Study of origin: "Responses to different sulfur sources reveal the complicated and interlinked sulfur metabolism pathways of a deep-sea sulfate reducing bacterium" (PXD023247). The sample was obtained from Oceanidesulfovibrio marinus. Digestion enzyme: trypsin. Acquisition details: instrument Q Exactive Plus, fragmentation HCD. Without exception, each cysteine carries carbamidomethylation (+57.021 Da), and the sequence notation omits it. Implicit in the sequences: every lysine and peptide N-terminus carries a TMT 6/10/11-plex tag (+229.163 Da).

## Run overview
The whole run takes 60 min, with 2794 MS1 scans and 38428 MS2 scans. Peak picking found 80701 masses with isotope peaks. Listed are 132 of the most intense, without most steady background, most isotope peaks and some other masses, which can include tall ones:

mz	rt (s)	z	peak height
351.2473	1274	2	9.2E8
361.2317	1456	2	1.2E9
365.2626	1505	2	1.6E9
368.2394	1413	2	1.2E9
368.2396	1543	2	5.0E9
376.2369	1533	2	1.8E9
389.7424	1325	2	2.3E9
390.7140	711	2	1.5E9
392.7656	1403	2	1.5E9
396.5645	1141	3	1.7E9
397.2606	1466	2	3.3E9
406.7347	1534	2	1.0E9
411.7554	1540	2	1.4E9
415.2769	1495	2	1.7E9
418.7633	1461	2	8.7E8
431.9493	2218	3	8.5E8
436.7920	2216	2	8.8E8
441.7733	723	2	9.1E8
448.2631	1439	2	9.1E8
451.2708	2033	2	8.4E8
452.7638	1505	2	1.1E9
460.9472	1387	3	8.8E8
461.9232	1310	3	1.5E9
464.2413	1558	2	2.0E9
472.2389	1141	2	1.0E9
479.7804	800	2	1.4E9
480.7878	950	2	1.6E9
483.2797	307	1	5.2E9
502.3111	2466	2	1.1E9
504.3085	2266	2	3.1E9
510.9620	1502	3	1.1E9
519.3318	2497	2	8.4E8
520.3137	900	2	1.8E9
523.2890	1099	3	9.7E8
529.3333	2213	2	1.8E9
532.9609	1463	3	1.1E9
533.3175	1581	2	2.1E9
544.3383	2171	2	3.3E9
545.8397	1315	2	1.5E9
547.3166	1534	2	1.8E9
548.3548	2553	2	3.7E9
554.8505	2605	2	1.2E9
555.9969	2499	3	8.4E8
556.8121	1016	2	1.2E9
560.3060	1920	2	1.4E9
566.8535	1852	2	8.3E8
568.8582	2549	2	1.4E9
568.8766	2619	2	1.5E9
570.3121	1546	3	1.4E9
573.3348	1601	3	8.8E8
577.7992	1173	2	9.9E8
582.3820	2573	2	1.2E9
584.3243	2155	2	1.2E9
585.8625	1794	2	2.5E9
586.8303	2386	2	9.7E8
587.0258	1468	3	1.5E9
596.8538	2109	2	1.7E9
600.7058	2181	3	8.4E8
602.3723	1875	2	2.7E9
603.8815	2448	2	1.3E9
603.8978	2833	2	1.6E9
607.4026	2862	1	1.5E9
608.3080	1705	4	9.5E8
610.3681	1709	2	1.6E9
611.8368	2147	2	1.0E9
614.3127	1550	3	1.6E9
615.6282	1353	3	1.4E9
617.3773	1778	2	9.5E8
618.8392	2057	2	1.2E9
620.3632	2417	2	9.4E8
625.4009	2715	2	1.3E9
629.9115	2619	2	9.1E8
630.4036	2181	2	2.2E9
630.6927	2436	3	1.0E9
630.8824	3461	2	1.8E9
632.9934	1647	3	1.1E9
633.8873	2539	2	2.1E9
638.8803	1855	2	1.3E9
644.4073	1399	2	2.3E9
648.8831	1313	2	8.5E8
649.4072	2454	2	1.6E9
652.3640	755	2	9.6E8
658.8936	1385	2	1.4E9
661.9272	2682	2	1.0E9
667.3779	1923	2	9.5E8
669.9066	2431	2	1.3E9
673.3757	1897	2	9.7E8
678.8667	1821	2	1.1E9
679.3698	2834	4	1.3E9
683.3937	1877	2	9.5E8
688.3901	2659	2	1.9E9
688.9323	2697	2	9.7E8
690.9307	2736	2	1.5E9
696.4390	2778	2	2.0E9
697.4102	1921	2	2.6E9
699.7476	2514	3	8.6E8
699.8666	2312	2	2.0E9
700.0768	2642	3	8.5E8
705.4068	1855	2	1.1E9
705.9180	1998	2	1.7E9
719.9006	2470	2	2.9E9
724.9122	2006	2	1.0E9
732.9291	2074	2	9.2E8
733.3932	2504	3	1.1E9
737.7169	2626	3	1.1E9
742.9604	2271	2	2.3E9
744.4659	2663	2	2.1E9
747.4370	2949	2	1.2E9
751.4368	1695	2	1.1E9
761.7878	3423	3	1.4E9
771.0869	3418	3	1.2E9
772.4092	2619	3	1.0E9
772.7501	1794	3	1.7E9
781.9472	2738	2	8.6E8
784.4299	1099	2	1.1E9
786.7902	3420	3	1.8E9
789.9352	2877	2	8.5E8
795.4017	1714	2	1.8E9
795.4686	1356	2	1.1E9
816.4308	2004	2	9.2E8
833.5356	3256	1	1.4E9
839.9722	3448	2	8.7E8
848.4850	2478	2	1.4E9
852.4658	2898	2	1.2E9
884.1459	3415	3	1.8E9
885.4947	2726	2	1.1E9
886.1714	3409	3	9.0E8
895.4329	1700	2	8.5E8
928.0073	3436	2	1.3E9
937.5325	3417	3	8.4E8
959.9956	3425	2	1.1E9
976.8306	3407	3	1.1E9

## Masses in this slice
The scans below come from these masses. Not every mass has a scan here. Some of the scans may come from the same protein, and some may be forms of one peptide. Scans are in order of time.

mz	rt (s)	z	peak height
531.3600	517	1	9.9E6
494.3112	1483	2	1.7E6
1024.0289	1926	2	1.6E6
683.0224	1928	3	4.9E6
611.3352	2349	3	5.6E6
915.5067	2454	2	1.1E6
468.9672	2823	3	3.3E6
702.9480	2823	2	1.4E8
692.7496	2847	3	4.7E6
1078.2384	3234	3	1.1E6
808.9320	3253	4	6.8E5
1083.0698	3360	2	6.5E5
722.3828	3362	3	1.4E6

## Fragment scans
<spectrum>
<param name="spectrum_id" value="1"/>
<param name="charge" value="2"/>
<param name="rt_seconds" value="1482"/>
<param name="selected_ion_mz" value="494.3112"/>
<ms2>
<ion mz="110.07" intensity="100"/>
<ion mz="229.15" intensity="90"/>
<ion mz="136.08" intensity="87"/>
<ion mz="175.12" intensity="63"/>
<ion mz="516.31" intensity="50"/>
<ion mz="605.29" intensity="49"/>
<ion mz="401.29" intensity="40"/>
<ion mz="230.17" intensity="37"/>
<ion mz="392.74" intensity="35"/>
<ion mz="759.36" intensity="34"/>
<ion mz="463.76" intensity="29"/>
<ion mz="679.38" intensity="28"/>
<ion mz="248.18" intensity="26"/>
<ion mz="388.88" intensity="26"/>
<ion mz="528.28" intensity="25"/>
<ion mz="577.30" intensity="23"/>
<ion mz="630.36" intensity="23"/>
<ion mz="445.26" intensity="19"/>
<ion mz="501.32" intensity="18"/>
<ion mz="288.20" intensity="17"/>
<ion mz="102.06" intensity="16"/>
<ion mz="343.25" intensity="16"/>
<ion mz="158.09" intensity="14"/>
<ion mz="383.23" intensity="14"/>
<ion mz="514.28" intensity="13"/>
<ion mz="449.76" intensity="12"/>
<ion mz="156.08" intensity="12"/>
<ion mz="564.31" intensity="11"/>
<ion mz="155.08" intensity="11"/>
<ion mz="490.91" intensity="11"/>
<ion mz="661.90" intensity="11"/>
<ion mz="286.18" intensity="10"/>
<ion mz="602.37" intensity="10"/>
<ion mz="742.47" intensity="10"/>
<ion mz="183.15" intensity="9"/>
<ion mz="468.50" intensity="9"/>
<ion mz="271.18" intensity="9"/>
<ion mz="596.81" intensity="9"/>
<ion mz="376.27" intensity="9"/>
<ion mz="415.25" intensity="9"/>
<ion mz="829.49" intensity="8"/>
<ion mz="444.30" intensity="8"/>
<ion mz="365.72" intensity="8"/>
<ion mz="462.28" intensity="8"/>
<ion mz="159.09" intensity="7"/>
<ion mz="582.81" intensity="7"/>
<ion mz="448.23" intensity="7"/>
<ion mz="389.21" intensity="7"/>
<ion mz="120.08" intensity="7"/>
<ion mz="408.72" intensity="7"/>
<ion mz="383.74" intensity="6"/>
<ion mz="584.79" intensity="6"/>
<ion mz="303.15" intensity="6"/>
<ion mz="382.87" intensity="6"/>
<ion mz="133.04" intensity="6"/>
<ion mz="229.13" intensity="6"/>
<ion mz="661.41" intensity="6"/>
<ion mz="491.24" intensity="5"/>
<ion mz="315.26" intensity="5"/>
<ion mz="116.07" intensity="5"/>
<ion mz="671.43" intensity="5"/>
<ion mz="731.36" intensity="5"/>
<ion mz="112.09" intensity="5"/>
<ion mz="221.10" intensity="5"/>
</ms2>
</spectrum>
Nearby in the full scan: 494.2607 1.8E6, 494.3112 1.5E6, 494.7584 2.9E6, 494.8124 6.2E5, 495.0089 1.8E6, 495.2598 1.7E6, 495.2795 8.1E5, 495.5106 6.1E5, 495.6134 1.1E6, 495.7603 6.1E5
Peak assignments: 112.09 (imm R-NH3) | 158.09 (y1-NH3) | 175.12 (y1) | 229.13 (y2-NH3) | 230.17 (intact tag) | 315.26 (a1) | 343.25 (b1) | 671.43 (b4) | 742.47 (b5)
Proposed peptide: LQSLAAR
Conf.: 90%

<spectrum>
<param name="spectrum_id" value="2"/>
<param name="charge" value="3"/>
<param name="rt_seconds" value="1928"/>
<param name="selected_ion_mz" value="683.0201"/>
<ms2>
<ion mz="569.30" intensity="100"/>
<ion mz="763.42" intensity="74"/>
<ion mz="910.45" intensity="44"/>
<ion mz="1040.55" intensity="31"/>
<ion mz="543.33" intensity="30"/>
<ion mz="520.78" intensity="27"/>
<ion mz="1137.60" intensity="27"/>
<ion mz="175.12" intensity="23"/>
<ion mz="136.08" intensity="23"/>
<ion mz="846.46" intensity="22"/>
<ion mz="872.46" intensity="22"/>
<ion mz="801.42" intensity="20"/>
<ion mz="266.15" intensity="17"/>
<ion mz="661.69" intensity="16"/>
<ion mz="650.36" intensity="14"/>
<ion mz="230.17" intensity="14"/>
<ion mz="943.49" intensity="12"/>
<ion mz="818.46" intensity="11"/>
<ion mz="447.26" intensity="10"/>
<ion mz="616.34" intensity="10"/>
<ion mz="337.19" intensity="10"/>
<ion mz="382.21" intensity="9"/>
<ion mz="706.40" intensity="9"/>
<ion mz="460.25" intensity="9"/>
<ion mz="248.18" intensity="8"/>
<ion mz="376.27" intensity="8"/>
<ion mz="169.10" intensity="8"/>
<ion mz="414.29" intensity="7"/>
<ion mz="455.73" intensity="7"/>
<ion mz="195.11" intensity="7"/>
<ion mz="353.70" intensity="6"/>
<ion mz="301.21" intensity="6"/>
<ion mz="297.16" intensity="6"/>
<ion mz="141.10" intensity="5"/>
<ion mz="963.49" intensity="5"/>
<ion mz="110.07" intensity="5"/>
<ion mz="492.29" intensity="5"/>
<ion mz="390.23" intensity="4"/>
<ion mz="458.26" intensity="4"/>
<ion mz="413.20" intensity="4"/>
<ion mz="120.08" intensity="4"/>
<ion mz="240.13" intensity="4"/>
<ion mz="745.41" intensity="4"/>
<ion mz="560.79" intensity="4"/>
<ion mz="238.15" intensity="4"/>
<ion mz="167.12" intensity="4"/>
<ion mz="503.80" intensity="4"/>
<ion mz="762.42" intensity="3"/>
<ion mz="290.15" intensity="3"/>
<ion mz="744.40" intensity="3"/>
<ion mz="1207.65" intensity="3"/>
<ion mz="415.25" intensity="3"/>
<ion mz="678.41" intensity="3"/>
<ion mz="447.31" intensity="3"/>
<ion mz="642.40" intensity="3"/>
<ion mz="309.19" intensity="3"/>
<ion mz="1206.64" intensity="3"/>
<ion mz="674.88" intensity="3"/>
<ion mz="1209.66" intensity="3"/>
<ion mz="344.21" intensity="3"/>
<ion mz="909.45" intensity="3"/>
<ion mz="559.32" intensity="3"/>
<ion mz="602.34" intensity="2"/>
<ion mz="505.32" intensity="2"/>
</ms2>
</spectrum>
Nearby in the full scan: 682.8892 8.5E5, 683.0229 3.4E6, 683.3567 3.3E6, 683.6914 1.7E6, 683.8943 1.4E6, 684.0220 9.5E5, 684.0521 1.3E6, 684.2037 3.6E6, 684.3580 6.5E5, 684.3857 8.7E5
Peak assignments: 136.08 (imm Y) | 141.10 (internal-PA-CO) | 167.12 (internal-PP-CO) | 169.10 (internal-PA) | 175.12 (y1) | 195.11 (internal-PP) | 230.17 (intact tag) | 240.13 (internal-PAA) | 266.15 (internal-PPA) | 290.15 (y2) | 297.16 (internal-PAAG) | 301.21 (b1) | 337.19 (internal-PPAA) | 414.29 (b2) | 460.25 (y4) | 520.78 (y11++) | 543.33 (b3) | 559.32 (y5) | 560.79 (y12-NH3++) | 569.30 (y12++) | 616.34 (y6) | 661.69 (precursor-CH4SO+++) | 706.40 (b4) | 744.40 (y7) | 745.41 (b5-H2O) | 763.42 (b5) | 801.42 (y8) | 846.46 (b6-CH4SO) | 872.46 (y9) | 910.45 (b6) | 943.49 (y10) | 1040.55 (y11) | 1137.60 (y12)
Proposed peptide: ALEYGM[+15.9949]PPAAGQGVGIDR
Conf.: 99%

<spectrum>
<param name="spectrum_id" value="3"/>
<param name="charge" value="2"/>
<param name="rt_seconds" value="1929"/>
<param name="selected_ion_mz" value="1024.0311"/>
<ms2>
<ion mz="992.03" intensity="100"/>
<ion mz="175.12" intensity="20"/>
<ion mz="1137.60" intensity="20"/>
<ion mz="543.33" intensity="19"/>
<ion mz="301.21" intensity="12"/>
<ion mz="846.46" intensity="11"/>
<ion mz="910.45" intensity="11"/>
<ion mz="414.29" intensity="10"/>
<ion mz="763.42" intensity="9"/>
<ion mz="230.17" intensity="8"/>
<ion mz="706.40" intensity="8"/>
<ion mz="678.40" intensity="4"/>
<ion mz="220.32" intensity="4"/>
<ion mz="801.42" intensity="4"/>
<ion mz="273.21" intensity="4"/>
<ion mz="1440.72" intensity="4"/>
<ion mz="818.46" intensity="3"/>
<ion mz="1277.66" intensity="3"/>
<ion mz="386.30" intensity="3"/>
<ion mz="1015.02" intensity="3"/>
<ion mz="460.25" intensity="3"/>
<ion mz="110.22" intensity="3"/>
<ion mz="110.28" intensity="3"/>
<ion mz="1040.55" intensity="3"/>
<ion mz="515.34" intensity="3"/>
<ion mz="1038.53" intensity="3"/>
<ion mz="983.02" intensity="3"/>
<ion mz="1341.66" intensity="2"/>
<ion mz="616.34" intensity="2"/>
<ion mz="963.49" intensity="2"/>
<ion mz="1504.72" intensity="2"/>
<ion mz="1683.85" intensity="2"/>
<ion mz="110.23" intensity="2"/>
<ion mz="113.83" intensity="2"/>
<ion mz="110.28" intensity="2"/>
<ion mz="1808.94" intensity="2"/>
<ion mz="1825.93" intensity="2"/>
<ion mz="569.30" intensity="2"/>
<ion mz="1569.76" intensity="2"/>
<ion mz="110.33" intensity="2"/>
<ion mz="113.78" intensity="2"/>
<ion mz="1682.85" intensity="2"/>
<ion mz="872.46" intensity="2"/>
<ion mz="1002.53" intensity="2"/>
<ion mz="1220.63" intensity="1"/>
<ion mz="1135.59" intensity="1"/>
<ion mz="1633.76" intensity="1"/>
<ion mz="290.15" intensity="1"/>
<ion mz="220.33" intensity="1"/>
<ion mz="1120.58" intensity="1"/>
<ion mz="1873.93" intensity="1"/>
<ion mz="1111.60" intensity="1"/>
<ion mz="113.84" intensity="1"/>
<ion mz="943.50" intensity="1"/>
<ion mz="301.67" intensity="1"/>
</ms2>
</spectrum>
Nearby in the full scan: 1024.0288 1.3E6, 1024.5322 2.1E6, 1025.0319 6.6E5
The same neutral mass as scan 2, at another charge and at about the same time. Shared peaks include scan 2's y4, y6, y8, y9, y10, y11, y12 and y12++.
Peak assignments: 175.12 (y1) | 230.17 (intact tag) | 273.21 (a1) | 290.15 (y2) | 301.21 (b1) | 386.30 (a2) | 414.29 (b2) | 460.25 (y4) | 515.34 (a3) | 543.33 (b3) | 569.30 (y12++) | 616.34 (y6) | 678.40 (a4) | 706.40 (b4) | 763.42 (b5) | 801.42 (y8) | 846.46 (b6-CH4SO) | 872.46 (y9) | 910.45 (b6) | 943.50 (y10) | 992.03 (precursor-CH4SO++) | 1015.02 (precursor-H2O++) | 1040.55 (y11) | 1111.60 (b9-CH4SO) | 1120.58 (y12-NH3) | 1137.60 (y12) | 1220.63 (y13-CH4SO) | 1277.66 (y14-CH4SO) | 1341.66 (y14) | 1440.72 (y15-CH4SO) | 1504.72 (y15) | 1569.76 (y16-CH4SO) | 1633.76 (y16) | 1682.85 (y17-CH4SO) | 1683.85 (y17-CH4SO M+1) | 1808.94 (b17-CH4SO)
Proposed peptide: ALEYGM[+15.9949]PPAAGQGVGIDR
Conf.: 99%

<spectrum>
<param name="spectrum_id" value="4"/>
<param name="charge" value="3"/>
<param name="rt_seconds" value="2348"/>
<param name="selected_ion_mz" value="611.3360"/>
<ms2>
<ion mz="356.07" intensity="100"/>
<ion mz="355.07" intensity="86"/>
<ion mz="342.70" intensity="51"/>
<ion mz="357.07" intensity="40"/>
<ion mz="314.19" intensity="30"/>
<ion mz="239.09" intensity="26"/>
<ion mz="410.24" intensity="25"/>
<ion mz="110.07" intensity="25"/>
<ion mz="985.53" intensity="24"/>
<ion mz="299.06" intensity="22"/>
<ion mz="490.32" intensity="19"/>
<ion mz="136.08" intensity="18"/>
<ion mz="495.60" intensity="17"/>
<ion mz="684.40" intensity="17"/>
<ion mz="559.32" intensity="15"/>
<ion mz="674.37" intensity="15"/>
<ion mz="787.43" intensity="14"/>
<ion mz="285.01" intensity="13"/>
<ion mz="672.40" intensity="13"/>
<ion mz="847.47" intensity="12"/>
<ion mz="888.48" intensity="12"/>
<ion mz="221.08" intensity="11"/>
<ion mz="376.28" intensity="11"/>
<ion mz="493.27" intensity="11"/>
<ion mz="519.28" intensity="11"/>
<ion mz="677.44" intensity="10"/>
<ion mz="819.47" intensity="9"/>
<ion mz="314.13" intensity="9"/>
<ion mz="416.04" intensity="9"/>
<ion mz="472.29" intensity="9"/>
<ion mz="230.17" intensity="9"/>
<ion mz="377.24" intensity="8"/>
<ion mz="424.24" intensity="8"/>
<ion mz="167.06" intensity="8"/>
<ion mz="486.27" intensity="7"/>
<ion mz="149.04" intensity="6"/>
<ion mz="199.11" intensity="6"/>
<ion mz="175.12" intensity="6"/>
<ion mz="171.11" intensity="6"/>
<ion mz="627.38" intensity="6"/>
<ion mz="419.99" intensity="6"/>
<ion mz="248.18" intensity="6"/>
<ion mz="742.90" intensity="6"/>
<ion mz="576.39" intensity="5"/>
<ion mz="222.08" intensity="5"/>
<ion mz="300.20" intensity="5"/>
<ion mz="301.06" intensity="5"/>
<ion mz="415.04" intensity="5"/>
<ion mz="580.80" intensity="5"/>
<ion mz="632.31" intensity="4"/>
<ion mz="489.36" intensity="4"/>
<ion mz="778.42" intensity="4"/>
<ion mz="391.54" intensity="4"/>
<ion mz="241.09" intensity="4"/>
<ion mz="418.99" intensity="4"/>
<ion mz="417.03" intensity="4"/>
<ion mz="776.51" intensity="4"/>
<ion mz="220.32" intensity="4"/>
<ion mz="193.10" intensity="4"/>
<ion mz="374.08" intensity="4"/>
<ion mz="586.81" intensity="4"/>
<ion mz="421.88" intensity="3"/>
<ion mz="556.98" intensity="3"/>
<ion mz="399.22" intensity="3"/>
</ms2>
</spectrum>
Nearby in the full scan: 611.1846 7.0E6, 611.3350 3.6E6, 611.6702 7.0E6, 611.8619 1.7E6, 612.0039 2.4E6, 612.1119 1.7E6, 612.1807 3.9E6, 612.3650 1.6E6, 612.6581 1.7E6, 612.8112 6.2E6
Peak assignments: 110.07 (imm H) | 136.08 (imm Y) | 175.12 (y1) | 230.17 (intact tag) | 314.13 (internal-PTD) | 314.19 (b3++) | 342.70 (b4++) | 377.24 (b1) | 424.24 (b5++) | 472.29 (y4) | 490.32 (b2) | 493.27 (y9++) | 559.32 (y5) | 580.80 (b8++) | 627.38 (b3) | 672.40 (y6) | 684.40 (b4) | 787.43 (y7) | 819.47 (a5) | 847.47 (b5) | 888.48 (y8) | 985.53 (y9)
Proposed peptide: FIHGYPTDISPLSR
Conf.: 99%

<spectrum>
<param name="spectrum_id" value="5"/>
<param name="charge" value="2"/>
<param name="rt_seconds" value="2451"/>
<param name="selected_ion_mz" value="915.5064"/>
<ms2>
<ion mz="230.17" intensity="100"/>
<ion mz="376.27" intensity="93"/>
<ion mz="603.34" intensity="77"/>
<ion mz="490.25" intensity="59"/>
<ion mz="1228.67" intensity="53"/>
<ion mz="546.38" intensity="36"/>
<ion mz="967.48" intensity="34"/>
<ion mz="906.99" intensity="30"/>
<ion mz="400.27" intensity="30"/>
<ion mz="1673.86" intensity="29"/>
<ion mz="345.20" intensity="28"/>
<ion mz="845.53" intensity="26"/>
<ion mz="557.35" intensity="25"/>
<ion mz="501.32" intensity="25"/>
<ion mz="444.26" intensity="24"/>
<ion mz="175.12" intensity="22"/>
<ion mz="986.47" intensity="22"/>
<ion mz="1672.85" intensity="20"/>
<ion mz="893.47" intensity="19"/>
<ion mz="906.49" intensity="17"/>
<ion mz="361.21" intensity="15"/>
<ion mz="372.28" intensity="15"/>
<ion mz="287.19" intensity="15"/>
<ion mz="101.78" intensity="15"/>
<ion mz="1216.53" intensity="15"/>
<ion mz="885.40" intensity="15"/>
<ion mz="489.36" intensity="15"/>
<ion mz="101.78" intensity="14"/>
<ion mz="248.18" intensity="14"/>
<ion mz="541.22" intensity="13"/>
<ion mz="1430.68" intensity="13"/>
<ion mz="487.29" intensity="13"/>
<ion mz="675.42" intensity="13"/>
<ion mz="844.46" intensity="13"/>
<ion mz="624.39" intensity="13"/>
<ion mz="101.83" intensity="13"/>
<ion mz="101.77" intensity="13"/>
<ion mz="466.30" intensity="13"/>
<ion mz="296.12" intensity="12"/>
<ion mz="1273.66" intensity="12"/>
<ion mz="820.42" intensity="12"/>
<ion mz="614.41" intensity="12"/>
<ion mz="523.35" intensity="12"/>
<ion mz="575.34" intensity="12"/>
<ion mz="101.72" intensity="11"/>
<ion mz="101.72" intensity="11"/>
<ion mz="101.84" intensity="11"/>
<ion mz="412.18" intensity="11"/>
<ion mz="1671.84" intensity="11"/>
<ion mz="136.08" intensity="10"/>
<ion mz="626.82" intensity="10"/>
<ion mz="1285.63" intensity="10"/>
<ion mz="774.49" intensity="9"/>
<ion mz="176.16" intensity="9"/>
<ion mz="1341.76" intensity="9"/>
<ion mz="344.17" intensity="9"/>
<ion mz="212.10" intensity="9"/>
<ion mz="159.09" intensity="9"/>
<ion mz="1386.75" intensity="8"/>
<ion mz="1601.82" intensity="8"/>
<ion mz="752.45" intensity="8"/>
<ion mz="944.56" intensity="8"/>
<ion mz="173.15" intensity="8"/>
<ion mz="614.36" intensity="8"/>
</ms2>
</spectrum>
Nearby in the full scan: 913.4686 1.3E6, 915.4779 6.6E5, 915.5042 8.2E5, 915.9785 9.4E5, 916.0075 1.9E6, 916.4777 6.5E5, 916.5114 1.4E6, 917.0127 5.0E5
Peak assignments: 136.08 (imm Y) | 230.17 (intact tag) | 345.20 (b1) | 376.27 (y1) | 444.26 (b2) | 523.35 (y2) | 557.35 (b3) | 614.36 (b4) | 624.39 (y3) | 752.45 (y4) | 844.46 (b6) | 906.99 (precursor-NH3++) | 1273.66 (y9) | 1386.75 (y10)
Proposed peptide: DVLGTEAYQTFK
Conf.: 99%
Looks chimeric with: GITITSAATTCYWR (2+), giving 175.12 (y1) | 400.27 (b2) | 501.32 (b3) | 614.41 (b4) | 944.56 (b8) | 1216.53 (y10) | 1430.68 (y12)

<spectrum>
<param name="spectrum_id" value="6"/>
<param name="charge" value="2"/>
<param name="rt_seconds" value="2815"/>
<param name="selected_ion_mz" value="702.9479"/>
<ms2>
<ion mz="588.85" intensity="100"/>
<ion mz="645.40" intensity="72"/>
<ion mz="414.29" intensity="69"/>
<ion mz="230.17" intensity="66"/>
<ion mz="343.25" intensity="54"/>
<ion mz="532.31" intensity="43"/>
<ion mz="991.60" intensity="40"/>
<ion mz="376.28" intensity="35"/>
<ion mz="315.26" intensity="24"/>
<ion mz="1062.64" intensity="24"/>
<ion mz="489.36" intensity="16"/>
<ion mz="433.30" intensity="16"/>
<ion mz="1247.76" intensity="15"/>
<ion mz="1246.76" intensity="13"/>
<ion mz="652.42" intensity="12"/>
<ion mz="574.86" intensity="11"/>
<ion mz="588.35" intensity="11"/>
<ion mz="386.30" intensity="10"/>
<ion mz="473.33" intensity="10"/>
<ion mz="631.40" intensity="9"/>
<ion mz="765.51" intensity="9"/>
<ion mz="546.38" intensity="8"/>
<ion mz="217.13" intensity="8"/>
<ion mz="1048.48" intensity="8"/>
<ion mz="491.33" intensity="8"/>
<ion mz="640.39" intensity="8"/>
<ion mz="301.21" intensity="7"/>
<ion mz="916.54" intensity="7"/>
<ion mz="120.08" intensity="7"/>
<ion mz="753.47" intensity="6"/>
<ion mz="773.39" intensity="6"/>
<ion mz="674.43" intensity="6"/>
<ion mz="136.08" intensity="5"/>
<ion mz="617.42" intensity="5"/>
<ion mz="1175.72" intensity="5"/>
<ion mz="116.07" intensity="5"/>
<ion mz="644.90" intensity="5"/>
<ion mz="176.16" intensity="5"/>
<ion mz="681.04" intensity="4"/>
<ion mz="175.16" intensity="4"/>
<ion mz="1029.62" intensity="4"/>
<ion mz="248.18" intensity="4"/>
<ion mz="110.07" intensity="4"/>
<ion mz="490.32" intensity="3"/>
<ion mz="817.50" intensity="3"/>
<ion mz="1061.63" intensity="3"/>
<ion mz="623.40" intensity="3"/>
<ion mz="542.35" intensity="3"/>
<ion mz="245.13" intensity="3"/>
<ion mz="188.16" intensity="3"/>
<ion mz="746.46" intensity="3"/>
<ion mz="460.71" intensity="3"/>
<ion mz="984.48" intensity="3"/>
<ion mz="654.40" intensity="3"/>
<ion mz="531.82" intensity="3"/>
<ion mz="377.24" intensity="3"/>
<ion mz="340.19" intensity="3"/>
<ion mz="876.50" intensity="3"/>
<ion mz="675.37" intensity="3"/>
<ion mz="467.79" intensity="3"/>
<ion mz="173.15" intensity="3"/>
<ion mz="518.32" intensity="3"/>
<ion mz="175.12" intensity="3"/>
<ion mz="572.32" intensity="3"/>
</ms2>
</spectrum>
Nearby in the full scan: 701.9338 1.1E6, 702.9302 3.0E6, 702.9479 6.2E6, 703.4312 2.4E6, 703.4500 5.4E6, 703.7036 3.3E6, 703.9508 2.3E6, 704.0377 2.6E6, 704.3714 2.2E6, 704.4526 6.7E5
Peak assignments: 136.08 (imm Y) | 230.17 (intact tag) | 315.26 (a1) | 340.19 (internal-PEL) | 343.25 (b1) | 376.28 (y1) | 386.30 (a2) | 414.29 (b2) | 489.36 (y2) | 640.39 (b4) | 652.42 (y3) | 753.47 (b5) | 765.51 (y4) | 916.54 (b6) | 991.60 (y6) | 1029.62 (b7) | 1062.64 (y7)
Proposed peptide: IAPELYLK
Conf.: 99%
Looks chimeric with: EIDADM[+15.9949]QPFAEALGK (3+), giving 433.30 (y2) | 546.38 (y3) | 617.42 (y4) | 746.46 (y5) | 773.39 (b5) | 817.50 (y6) | 1048.48 (b7)

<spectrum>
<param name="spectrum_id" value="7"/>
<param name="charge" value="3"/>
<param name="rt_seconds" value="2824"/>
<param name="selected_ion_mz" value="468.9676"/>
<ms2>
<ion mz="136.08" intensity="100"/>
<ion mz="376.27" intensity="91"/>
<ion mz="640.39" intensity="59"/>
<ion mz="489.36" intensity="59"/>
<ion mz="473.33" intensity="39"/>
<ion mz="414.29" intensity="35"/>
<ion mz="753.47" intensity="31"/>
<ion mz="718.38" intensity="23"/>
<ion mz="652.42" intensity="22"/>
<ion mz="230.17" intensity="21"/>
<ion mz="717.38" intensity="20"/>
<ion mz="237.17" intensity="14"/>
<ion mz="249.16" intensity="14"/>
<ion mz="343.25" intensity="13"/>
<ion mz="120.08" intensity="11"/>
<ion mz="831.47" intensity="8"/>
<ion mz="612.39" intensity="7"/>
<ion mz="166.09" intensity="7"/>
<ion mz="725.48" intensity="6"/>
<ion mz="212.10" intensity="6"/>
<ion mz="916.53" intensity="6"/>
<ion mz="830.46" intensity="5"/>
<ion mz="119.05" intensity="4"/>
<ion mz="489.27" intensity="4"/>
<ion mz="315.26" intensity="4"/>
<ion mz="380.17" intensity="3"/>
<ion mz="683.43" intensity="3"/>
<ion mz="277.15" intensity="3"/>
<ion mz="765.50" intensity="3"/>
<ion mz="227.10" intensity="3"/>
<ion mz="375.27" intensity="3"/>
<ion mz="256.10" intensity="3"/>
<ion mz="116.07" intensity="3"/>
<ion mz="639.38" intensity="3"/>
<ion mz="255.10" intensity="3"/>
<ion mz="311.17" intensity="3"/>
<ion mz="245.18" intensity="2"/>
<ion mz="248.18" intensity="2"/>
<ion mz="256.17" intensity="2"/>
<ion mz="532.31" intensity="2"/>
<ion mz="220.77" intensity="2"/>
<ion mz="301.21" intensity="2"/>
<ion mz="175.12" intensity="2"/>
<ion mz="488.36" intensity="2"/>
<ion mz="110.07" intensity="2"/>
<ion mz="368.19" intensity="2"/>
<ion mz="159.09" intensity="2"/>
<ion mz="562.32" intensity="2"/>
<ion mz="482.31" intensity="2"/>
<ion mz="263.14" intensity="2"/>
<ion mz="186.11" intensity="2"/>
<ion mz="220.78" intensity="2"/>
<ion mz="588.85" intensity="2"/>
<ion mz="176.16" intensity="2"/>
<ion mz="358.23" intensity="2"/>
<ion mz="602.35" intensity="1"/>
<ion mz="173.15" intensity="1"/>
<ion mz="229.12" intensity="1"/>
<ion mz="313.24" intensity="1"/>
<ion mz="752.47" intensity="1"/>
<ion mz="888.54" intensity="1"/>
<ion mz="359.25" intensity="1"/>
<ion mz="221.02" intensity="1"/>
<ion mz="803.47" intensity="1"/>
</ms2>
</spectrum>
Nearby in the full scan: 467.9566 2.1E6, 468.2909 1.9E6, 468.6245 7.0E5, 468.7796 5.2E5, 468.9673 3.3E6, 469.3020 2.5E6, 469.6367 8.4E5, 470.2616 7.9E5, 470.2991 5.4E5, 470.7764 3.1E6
Same neutral mass as scan 6, at another charge and at about the same time. Shared peaks include scan 6's b2, b4, b5, b6, y1, y2, y3 and y4.
Peak assignments: 136.08 (imm Y) | 227.10 (internal-PE) | 230.17 (intact tag) | 245.18 (y2++) | 249.16 (internal-LY-CO) | 277.15 (internal-LY) | 315.26 (a1) | 343.25 (b1) | 359.25 (y1-NH3) | 376.27 (y1) | 414.29 (b2) | 489.36 (y2) | 612.39 (a4) | 640.39 (b4) | 652.42 (y3) | 725.48 (a5) | 753.47 (b5) | 765.50 (y4) | 888.54 (a6) | 916.53 (b6)
Proposed peptide: IAPELYLK
Conf.: 99%

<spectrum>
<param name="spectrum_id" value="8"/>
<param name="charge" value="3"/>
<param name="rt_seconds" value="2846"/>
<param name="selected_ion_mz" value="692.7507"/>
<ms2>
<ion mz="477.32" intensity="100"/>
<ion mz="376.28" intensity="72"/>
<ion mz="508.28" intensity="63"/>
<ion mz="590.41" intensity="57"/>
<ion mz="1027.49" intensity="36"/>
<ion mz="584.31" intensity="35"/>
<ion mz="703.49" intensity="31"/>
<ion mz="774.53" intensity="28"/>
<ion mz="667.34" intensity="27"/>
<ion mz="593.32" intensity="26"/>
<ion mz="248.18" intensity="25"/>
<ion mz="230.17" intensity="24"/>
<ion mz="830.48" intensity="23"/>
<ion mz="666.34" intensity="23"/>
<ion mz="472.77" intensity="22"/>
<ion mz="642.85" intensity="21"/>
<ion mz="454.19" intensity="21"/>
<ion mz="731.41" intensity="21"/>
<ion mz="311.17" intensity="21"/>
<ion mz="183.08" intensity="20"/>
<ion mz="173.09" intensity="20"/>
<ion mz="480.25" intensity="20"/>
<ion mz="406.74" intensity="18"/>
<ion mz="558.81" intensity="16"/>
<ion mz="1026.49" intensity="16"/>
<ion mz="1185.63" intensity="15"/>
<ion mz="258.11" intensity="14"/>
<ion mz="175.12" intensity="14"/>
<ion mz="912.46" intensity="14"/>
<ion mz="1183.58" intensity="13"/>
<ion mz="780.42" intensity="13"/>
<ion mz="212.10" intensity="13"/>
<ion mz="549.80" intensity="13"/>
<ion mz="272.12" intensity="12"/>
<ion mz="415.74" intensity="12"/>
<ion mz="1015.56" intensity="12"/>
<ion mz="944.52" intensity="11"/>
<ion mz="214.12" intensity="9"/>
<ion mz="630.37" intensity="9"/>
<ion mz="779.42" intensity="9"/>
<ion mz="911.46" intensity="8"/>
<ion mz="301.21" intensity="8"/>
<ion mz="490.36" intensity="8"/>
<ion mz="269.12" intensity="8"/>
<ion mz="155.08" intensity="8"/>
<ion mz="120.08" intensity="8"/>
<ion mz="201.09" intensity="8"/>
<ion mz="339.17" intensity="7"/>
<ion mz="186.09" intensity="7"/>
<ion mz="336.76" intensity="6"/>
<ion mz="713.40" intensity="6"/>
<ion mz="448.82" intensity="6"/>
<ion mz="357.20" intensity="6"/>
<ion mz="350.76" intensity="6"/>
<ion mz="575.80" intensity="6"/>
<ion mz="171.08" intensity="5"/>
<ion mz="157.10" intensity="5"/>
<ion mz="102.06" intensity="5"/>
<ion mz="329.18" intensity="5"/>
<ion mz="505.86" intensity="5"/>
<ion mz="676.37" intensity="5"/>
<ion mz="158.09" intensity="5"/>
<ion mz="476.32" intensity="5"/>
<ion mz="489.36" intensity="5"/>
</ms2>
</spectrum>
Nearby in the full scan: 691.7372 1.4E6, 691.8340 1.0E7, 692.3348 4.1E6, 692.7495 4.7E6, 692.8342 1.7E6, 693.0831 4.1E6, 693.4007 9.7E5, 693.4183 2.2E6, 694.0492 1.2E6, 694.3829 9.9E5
Peak assignments: 102.06 (imm E) | 230.17 (intact tag) | 376.28 (y1) | 477.32 (y2) | 590.41 (y3) | 630.37 (b4) | 703.49 (y4) | 713.40 (b5-H2O) | 731.41 (b5) | 774.53 (y5) | 830.48 (b6) | 944.52 (b7) | 1015.56 (b8) | 1185.63 (b10-H2O)
Proposed peptide: TGELTVNATSVALITK
Conf.: 99%

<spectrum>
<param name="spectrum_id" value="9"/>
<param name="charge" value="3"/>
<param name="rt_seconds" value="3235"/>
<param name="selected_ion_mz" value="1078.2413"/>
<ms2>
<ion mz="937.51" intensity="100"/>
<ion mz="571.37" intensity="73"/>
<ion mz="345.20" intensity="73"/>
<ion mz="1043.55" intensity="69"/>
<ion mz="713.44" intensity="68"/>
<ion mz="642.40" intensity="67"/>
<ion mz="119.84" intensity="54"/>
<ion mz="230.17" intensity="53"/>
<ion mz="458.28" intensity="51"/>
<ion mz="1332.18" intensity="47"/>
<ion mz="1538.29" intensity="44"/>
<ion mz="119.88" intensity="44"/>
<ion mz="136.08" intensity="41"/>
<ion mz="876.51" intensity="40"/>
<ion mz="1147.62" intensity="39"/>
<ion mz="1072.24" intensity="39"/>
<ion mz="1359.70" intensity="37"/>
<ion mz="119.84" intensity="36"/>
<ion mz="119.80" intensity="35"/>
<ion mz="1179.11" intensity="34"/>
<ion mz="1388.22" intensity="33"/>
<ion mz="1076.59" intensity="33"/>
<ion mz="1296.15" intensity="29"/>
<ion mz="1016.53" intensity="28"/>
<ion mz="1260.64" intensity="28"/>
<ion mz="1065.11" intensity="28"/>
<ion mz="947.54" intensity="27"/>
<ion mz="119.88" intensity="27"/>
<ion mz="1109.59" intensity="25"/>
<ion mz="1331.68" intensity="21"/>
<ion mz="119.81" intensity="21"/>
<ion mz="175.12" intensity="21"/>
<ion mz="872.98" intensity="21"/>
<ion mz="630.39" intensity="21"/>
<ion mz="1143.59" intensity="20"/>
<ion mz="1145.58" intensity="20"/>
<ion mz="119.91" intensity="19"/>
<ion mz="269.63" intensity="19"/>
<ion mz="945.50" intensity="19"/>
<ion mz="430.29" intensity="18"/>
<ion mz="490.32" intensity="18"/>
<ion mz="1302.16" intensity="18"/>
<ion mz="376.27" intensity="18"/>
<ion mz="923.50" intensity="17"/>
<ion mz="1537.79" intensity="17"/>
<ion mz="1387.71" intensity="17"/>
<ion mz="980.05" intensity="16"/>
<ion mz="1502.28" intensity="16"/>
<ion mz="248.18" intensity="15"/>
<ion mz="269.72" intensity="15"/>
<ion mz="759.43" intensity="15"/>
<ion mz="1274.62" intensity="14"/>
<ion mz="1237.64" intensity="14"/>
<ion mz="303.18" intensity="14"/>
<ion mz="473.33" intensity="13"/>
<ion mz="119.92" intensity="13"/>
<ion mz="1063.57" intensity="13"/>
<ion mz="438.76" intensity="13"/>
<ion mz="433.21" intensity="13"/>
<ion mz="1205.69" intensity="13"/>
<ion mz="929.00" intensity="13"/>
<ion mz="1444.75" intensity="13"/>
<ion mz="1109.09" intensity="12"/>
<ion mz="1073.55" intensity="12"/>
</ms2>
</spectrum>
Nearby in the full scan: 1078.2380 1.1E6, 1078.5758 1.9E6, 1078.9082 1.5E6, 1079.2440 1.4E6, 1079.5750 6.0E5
Peak assignments: 136.08 (imm Y) | 175.12 (y1) | 230.17 (intact tag) | 303.18 (y3) | 345.20 (b1) | 430.29 (a2) | 458.28 (b2) | 571.37 (b3) | 630.39 (y6) | 642.40 (b4) | 713.44 (b5) | 759.43 (y7) | 872.98 (y14++) | 876.51 (b6) | 923.50 (b13++) | 929.00 (y15-NH3++) | 937.51 (y15++) | 945.50 (y9) | 947.54 (b7) | 980.05 (b14++) | 1016.53 (y10) | 1043.55 (y17++) | 1072.24 (precursor-H2O+++) | 1076.59 (b8) | 1109.09 (b16++) | 1109.59 (b16++ M+1) | 1143.59 (y19++) | 1145.58 (y11) | 1147.62 (b9) | 1179.11 (y20++) | 1237.64 (b19++) | 1260.64 (y21++) | 1274.62 (y12) | 1296.15 (y22++) | 1302.16 (b20++) | 1331.68 (y23++) | 1332.18 (y23++ M+1) | 1359.70 (b11) | 1387.71 (y13) | 1388.22 (y24++) | 1444.75 (y25++)
Proposed peptide: DILAAYAEAPDEKLEEAGEEITLAGR
Conf.: 99%

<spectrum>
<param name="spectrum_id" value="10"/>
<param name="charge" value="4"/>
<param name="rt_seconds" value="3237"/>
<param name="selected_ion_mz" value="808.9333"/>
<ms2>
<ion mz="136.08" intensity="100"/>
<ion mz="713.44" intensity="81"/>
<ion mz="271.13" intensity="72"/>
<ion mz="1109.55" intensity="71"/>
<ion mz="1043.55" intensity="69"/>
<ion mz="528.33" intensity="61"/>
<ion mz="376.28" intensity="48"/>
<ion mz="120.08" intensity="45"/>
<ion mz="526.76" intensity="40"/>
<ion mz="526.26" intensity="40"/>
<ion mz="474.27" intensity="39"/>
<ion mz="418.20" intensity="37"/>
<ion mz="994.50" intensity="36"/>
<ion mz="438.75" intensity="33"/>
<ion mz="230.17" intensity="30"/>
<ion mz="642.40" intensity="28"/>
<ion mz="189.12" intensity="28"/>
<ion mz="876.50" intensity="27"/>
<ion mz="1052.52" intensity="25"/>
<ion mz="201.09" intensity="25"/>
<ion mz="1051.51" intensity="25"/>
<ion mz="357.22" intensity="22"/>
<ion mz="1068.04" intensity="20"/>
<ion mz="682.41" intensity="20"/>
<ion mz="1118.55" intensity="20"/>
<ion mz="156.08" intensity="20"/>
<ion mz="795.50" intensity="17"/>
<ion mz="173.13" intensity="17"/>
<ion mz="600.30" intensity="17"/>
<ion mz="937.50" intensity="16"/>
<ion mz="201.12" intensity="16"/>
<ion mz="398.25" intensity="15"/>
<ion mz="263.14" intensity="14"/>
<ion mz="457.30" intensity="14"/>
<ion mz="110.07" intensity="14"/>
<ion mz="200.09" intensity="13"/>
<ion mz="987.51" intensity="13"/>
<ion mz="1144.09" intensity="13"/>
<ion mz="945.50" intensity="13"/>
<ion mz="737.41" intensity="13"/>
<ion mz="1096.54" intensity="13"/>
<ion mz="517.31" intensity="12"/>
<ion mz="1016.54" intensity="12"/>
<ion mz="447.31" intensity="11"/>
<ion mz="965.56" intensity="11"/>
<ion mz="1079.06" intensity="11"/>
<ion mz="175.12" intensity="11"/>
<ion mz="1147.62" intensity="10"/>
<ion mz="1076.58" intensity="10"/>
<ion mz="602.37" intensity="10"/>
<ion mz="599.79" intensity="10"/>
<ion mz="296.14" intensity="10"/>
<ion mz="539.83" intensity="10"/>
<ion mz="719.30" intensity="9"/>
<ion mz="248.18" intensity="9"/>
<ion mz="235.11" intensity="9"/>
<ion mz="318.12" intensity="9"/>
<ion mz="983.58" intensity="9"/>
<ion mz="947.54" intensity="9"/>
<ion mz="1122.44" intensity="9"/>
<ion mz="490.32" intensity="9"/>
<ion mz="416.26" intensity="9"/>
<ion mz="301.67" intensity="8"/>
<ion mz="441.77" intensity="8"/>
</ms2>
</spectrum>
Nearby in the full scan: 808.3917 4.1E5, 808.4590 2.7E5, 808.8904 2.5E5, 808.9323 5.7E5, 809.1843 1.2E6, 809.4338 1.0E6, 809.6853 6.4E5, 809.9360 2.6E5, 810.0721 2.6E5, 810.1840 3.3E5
Same neutral mass as scan 9, at another charge and at about the same time. Recurring here: scan 9's b7, b8, b9, y1, y9, y10, y15++ and y17++.
Peak assignments: 136.08 (imm Y) | 175.12 (y1) | 230.17 (intact tag) | 398.25 (y4-H2O) | 416.26 (y4) | 517.31 (y5) | 642.40 (b4) | 713.44 (b5) | 876.50 (b6) | 937.50 (y15++) | 945.50 (y9) | 947.54 (b7) | 1016.54 (y10) | 1043.55 (y17++) | 1076.58 (b8) | 1079.06 (y18++) | 1147.62 (b9)
Proposed peptide: DILAAYAEAPDEKLEEAGEEITLAGR
Conf.: 90%

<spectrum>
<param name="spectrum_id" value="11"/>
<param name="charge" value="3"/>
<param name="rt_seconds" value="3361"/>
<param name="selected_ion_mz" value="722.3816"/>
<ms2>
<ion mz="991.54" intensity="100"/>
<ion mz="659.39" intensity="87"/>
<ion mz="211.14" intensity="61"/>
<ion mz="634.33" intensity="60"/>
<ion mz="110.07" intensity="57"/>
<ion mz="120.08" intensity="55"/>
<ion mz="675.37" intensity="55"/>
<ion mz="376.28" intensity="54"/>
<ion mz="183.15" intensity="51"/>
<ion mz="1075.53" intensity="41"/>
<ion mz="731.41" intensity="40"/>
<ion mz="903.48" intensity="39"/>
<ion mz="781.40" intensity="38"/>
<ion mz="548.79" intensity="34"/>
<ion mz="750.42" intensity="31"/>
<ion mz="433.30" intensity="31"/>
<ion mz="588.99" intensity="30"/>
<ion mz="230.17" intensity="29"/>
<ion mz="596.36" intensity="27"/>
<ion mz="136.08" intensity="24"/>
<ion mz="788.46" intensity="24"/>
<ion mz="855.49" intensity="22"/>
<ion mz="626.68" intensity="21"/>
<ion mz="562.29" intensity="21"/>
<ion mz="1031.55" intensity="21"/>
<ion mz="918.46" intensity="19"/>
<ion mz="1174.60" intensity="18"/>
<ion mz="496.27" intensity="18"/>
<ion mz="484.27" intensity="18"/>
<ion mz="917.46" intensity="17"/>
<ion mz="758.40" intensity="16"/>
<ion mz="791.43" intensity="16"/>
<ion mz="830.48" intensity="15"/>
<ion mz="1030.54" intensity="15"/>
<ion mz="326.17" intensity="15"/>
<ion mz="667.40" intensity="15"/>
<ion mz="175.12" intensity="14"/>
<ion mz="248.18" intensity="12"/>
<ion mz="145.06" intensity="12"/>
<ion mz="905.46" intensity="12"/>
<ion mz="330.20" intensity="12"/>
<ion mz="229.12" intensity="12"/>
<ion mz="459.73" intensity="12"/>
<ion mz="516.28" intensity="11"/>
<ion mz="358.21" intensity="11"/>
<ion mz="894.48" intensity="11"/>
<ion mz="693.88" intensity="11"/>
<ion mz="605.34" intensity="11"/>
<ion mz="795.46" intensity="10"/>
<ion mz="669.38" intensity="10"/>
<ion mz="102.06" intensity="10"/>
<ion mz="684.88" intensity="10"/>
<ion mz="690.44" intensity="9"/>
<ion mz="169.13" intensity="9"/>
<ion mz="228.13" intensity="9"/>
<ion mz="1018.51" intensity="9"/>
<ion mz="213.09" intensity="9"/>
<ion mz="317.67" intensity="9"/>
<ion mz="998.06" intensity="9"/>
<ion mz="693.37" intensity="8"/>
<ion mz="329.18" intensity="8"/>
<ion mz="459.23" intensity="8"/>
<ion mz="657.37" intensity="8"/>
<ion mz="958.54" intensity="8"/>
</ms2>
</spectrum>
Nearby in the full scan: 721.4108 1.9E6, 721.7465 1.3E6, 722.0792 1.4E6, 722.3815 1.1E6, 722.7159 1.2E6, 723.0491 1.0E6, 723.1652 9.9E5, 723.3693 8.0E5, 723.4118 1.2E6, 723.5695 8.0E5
Peak assignments: 120.08 (imm F) | 175.12 (y1) | 230.17 (intact tag) | 317.67 (y5++) | 358.21 (internal-PLF) | 496.27 (y8++) | 562.29 (b3) | 634.33 (y5) | 675.37 (b4) | 781.40 (y6) | 788.46 (b5) | 894.48 (y7) | 903.48 (b6) | 991.54 (y8) | 1018.51 (b7) | 1075.53 (b8) | 1174.60 (b9)
Proposed peptide: ACTLLDN[+0.9840]GVPLFPNTFR
Conf.: 99%

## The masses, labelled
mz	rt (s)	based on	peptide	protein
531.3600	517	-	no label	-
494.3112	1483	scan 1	LQSLAAR	lysS
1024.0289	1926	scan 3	ALEYGM[+15.9949]PPAAGQGVGIDR	lysS
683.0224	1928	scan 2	ALEYGM[+15.9949]PPAAGQGVGIDR	lysS
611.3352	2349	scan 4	FIHGYPTDISPLSR	lysS
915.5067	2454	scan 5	DVLGTEAYQTFK	lysS
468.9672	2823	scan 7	IAPELYLK	lysS
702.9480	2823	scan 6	IAPELYLK	lysS
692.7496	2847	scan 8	TGELTVNATSVALITK	lysS
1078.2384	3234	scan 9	DILAAYAEAPDEKLEEAGEEITLAGR	lysS
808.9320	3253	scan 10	DILAAYAEAPDEKLEEAGEEITLAGR	lysS
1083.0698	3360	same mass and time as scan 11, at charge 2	ACTLLDN[+0.9840]GVPLFPNTFR	lysS
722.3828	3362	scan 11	ACTLLDN[+0.9840]GVPLFPNTFR	lysS

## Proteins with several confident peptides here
- Scans 1, 2, 3, 4, 5, 6, 7, 8, 9, 10 and 11: 8 peptides of Lysine--tRNA ligase (lysS, A0ABX6NL36). These scans cover residues 2-8, 22-38, 45-70, 99-110, 129-144, 234-241, 385-398 and 460-477 of its 503 residues.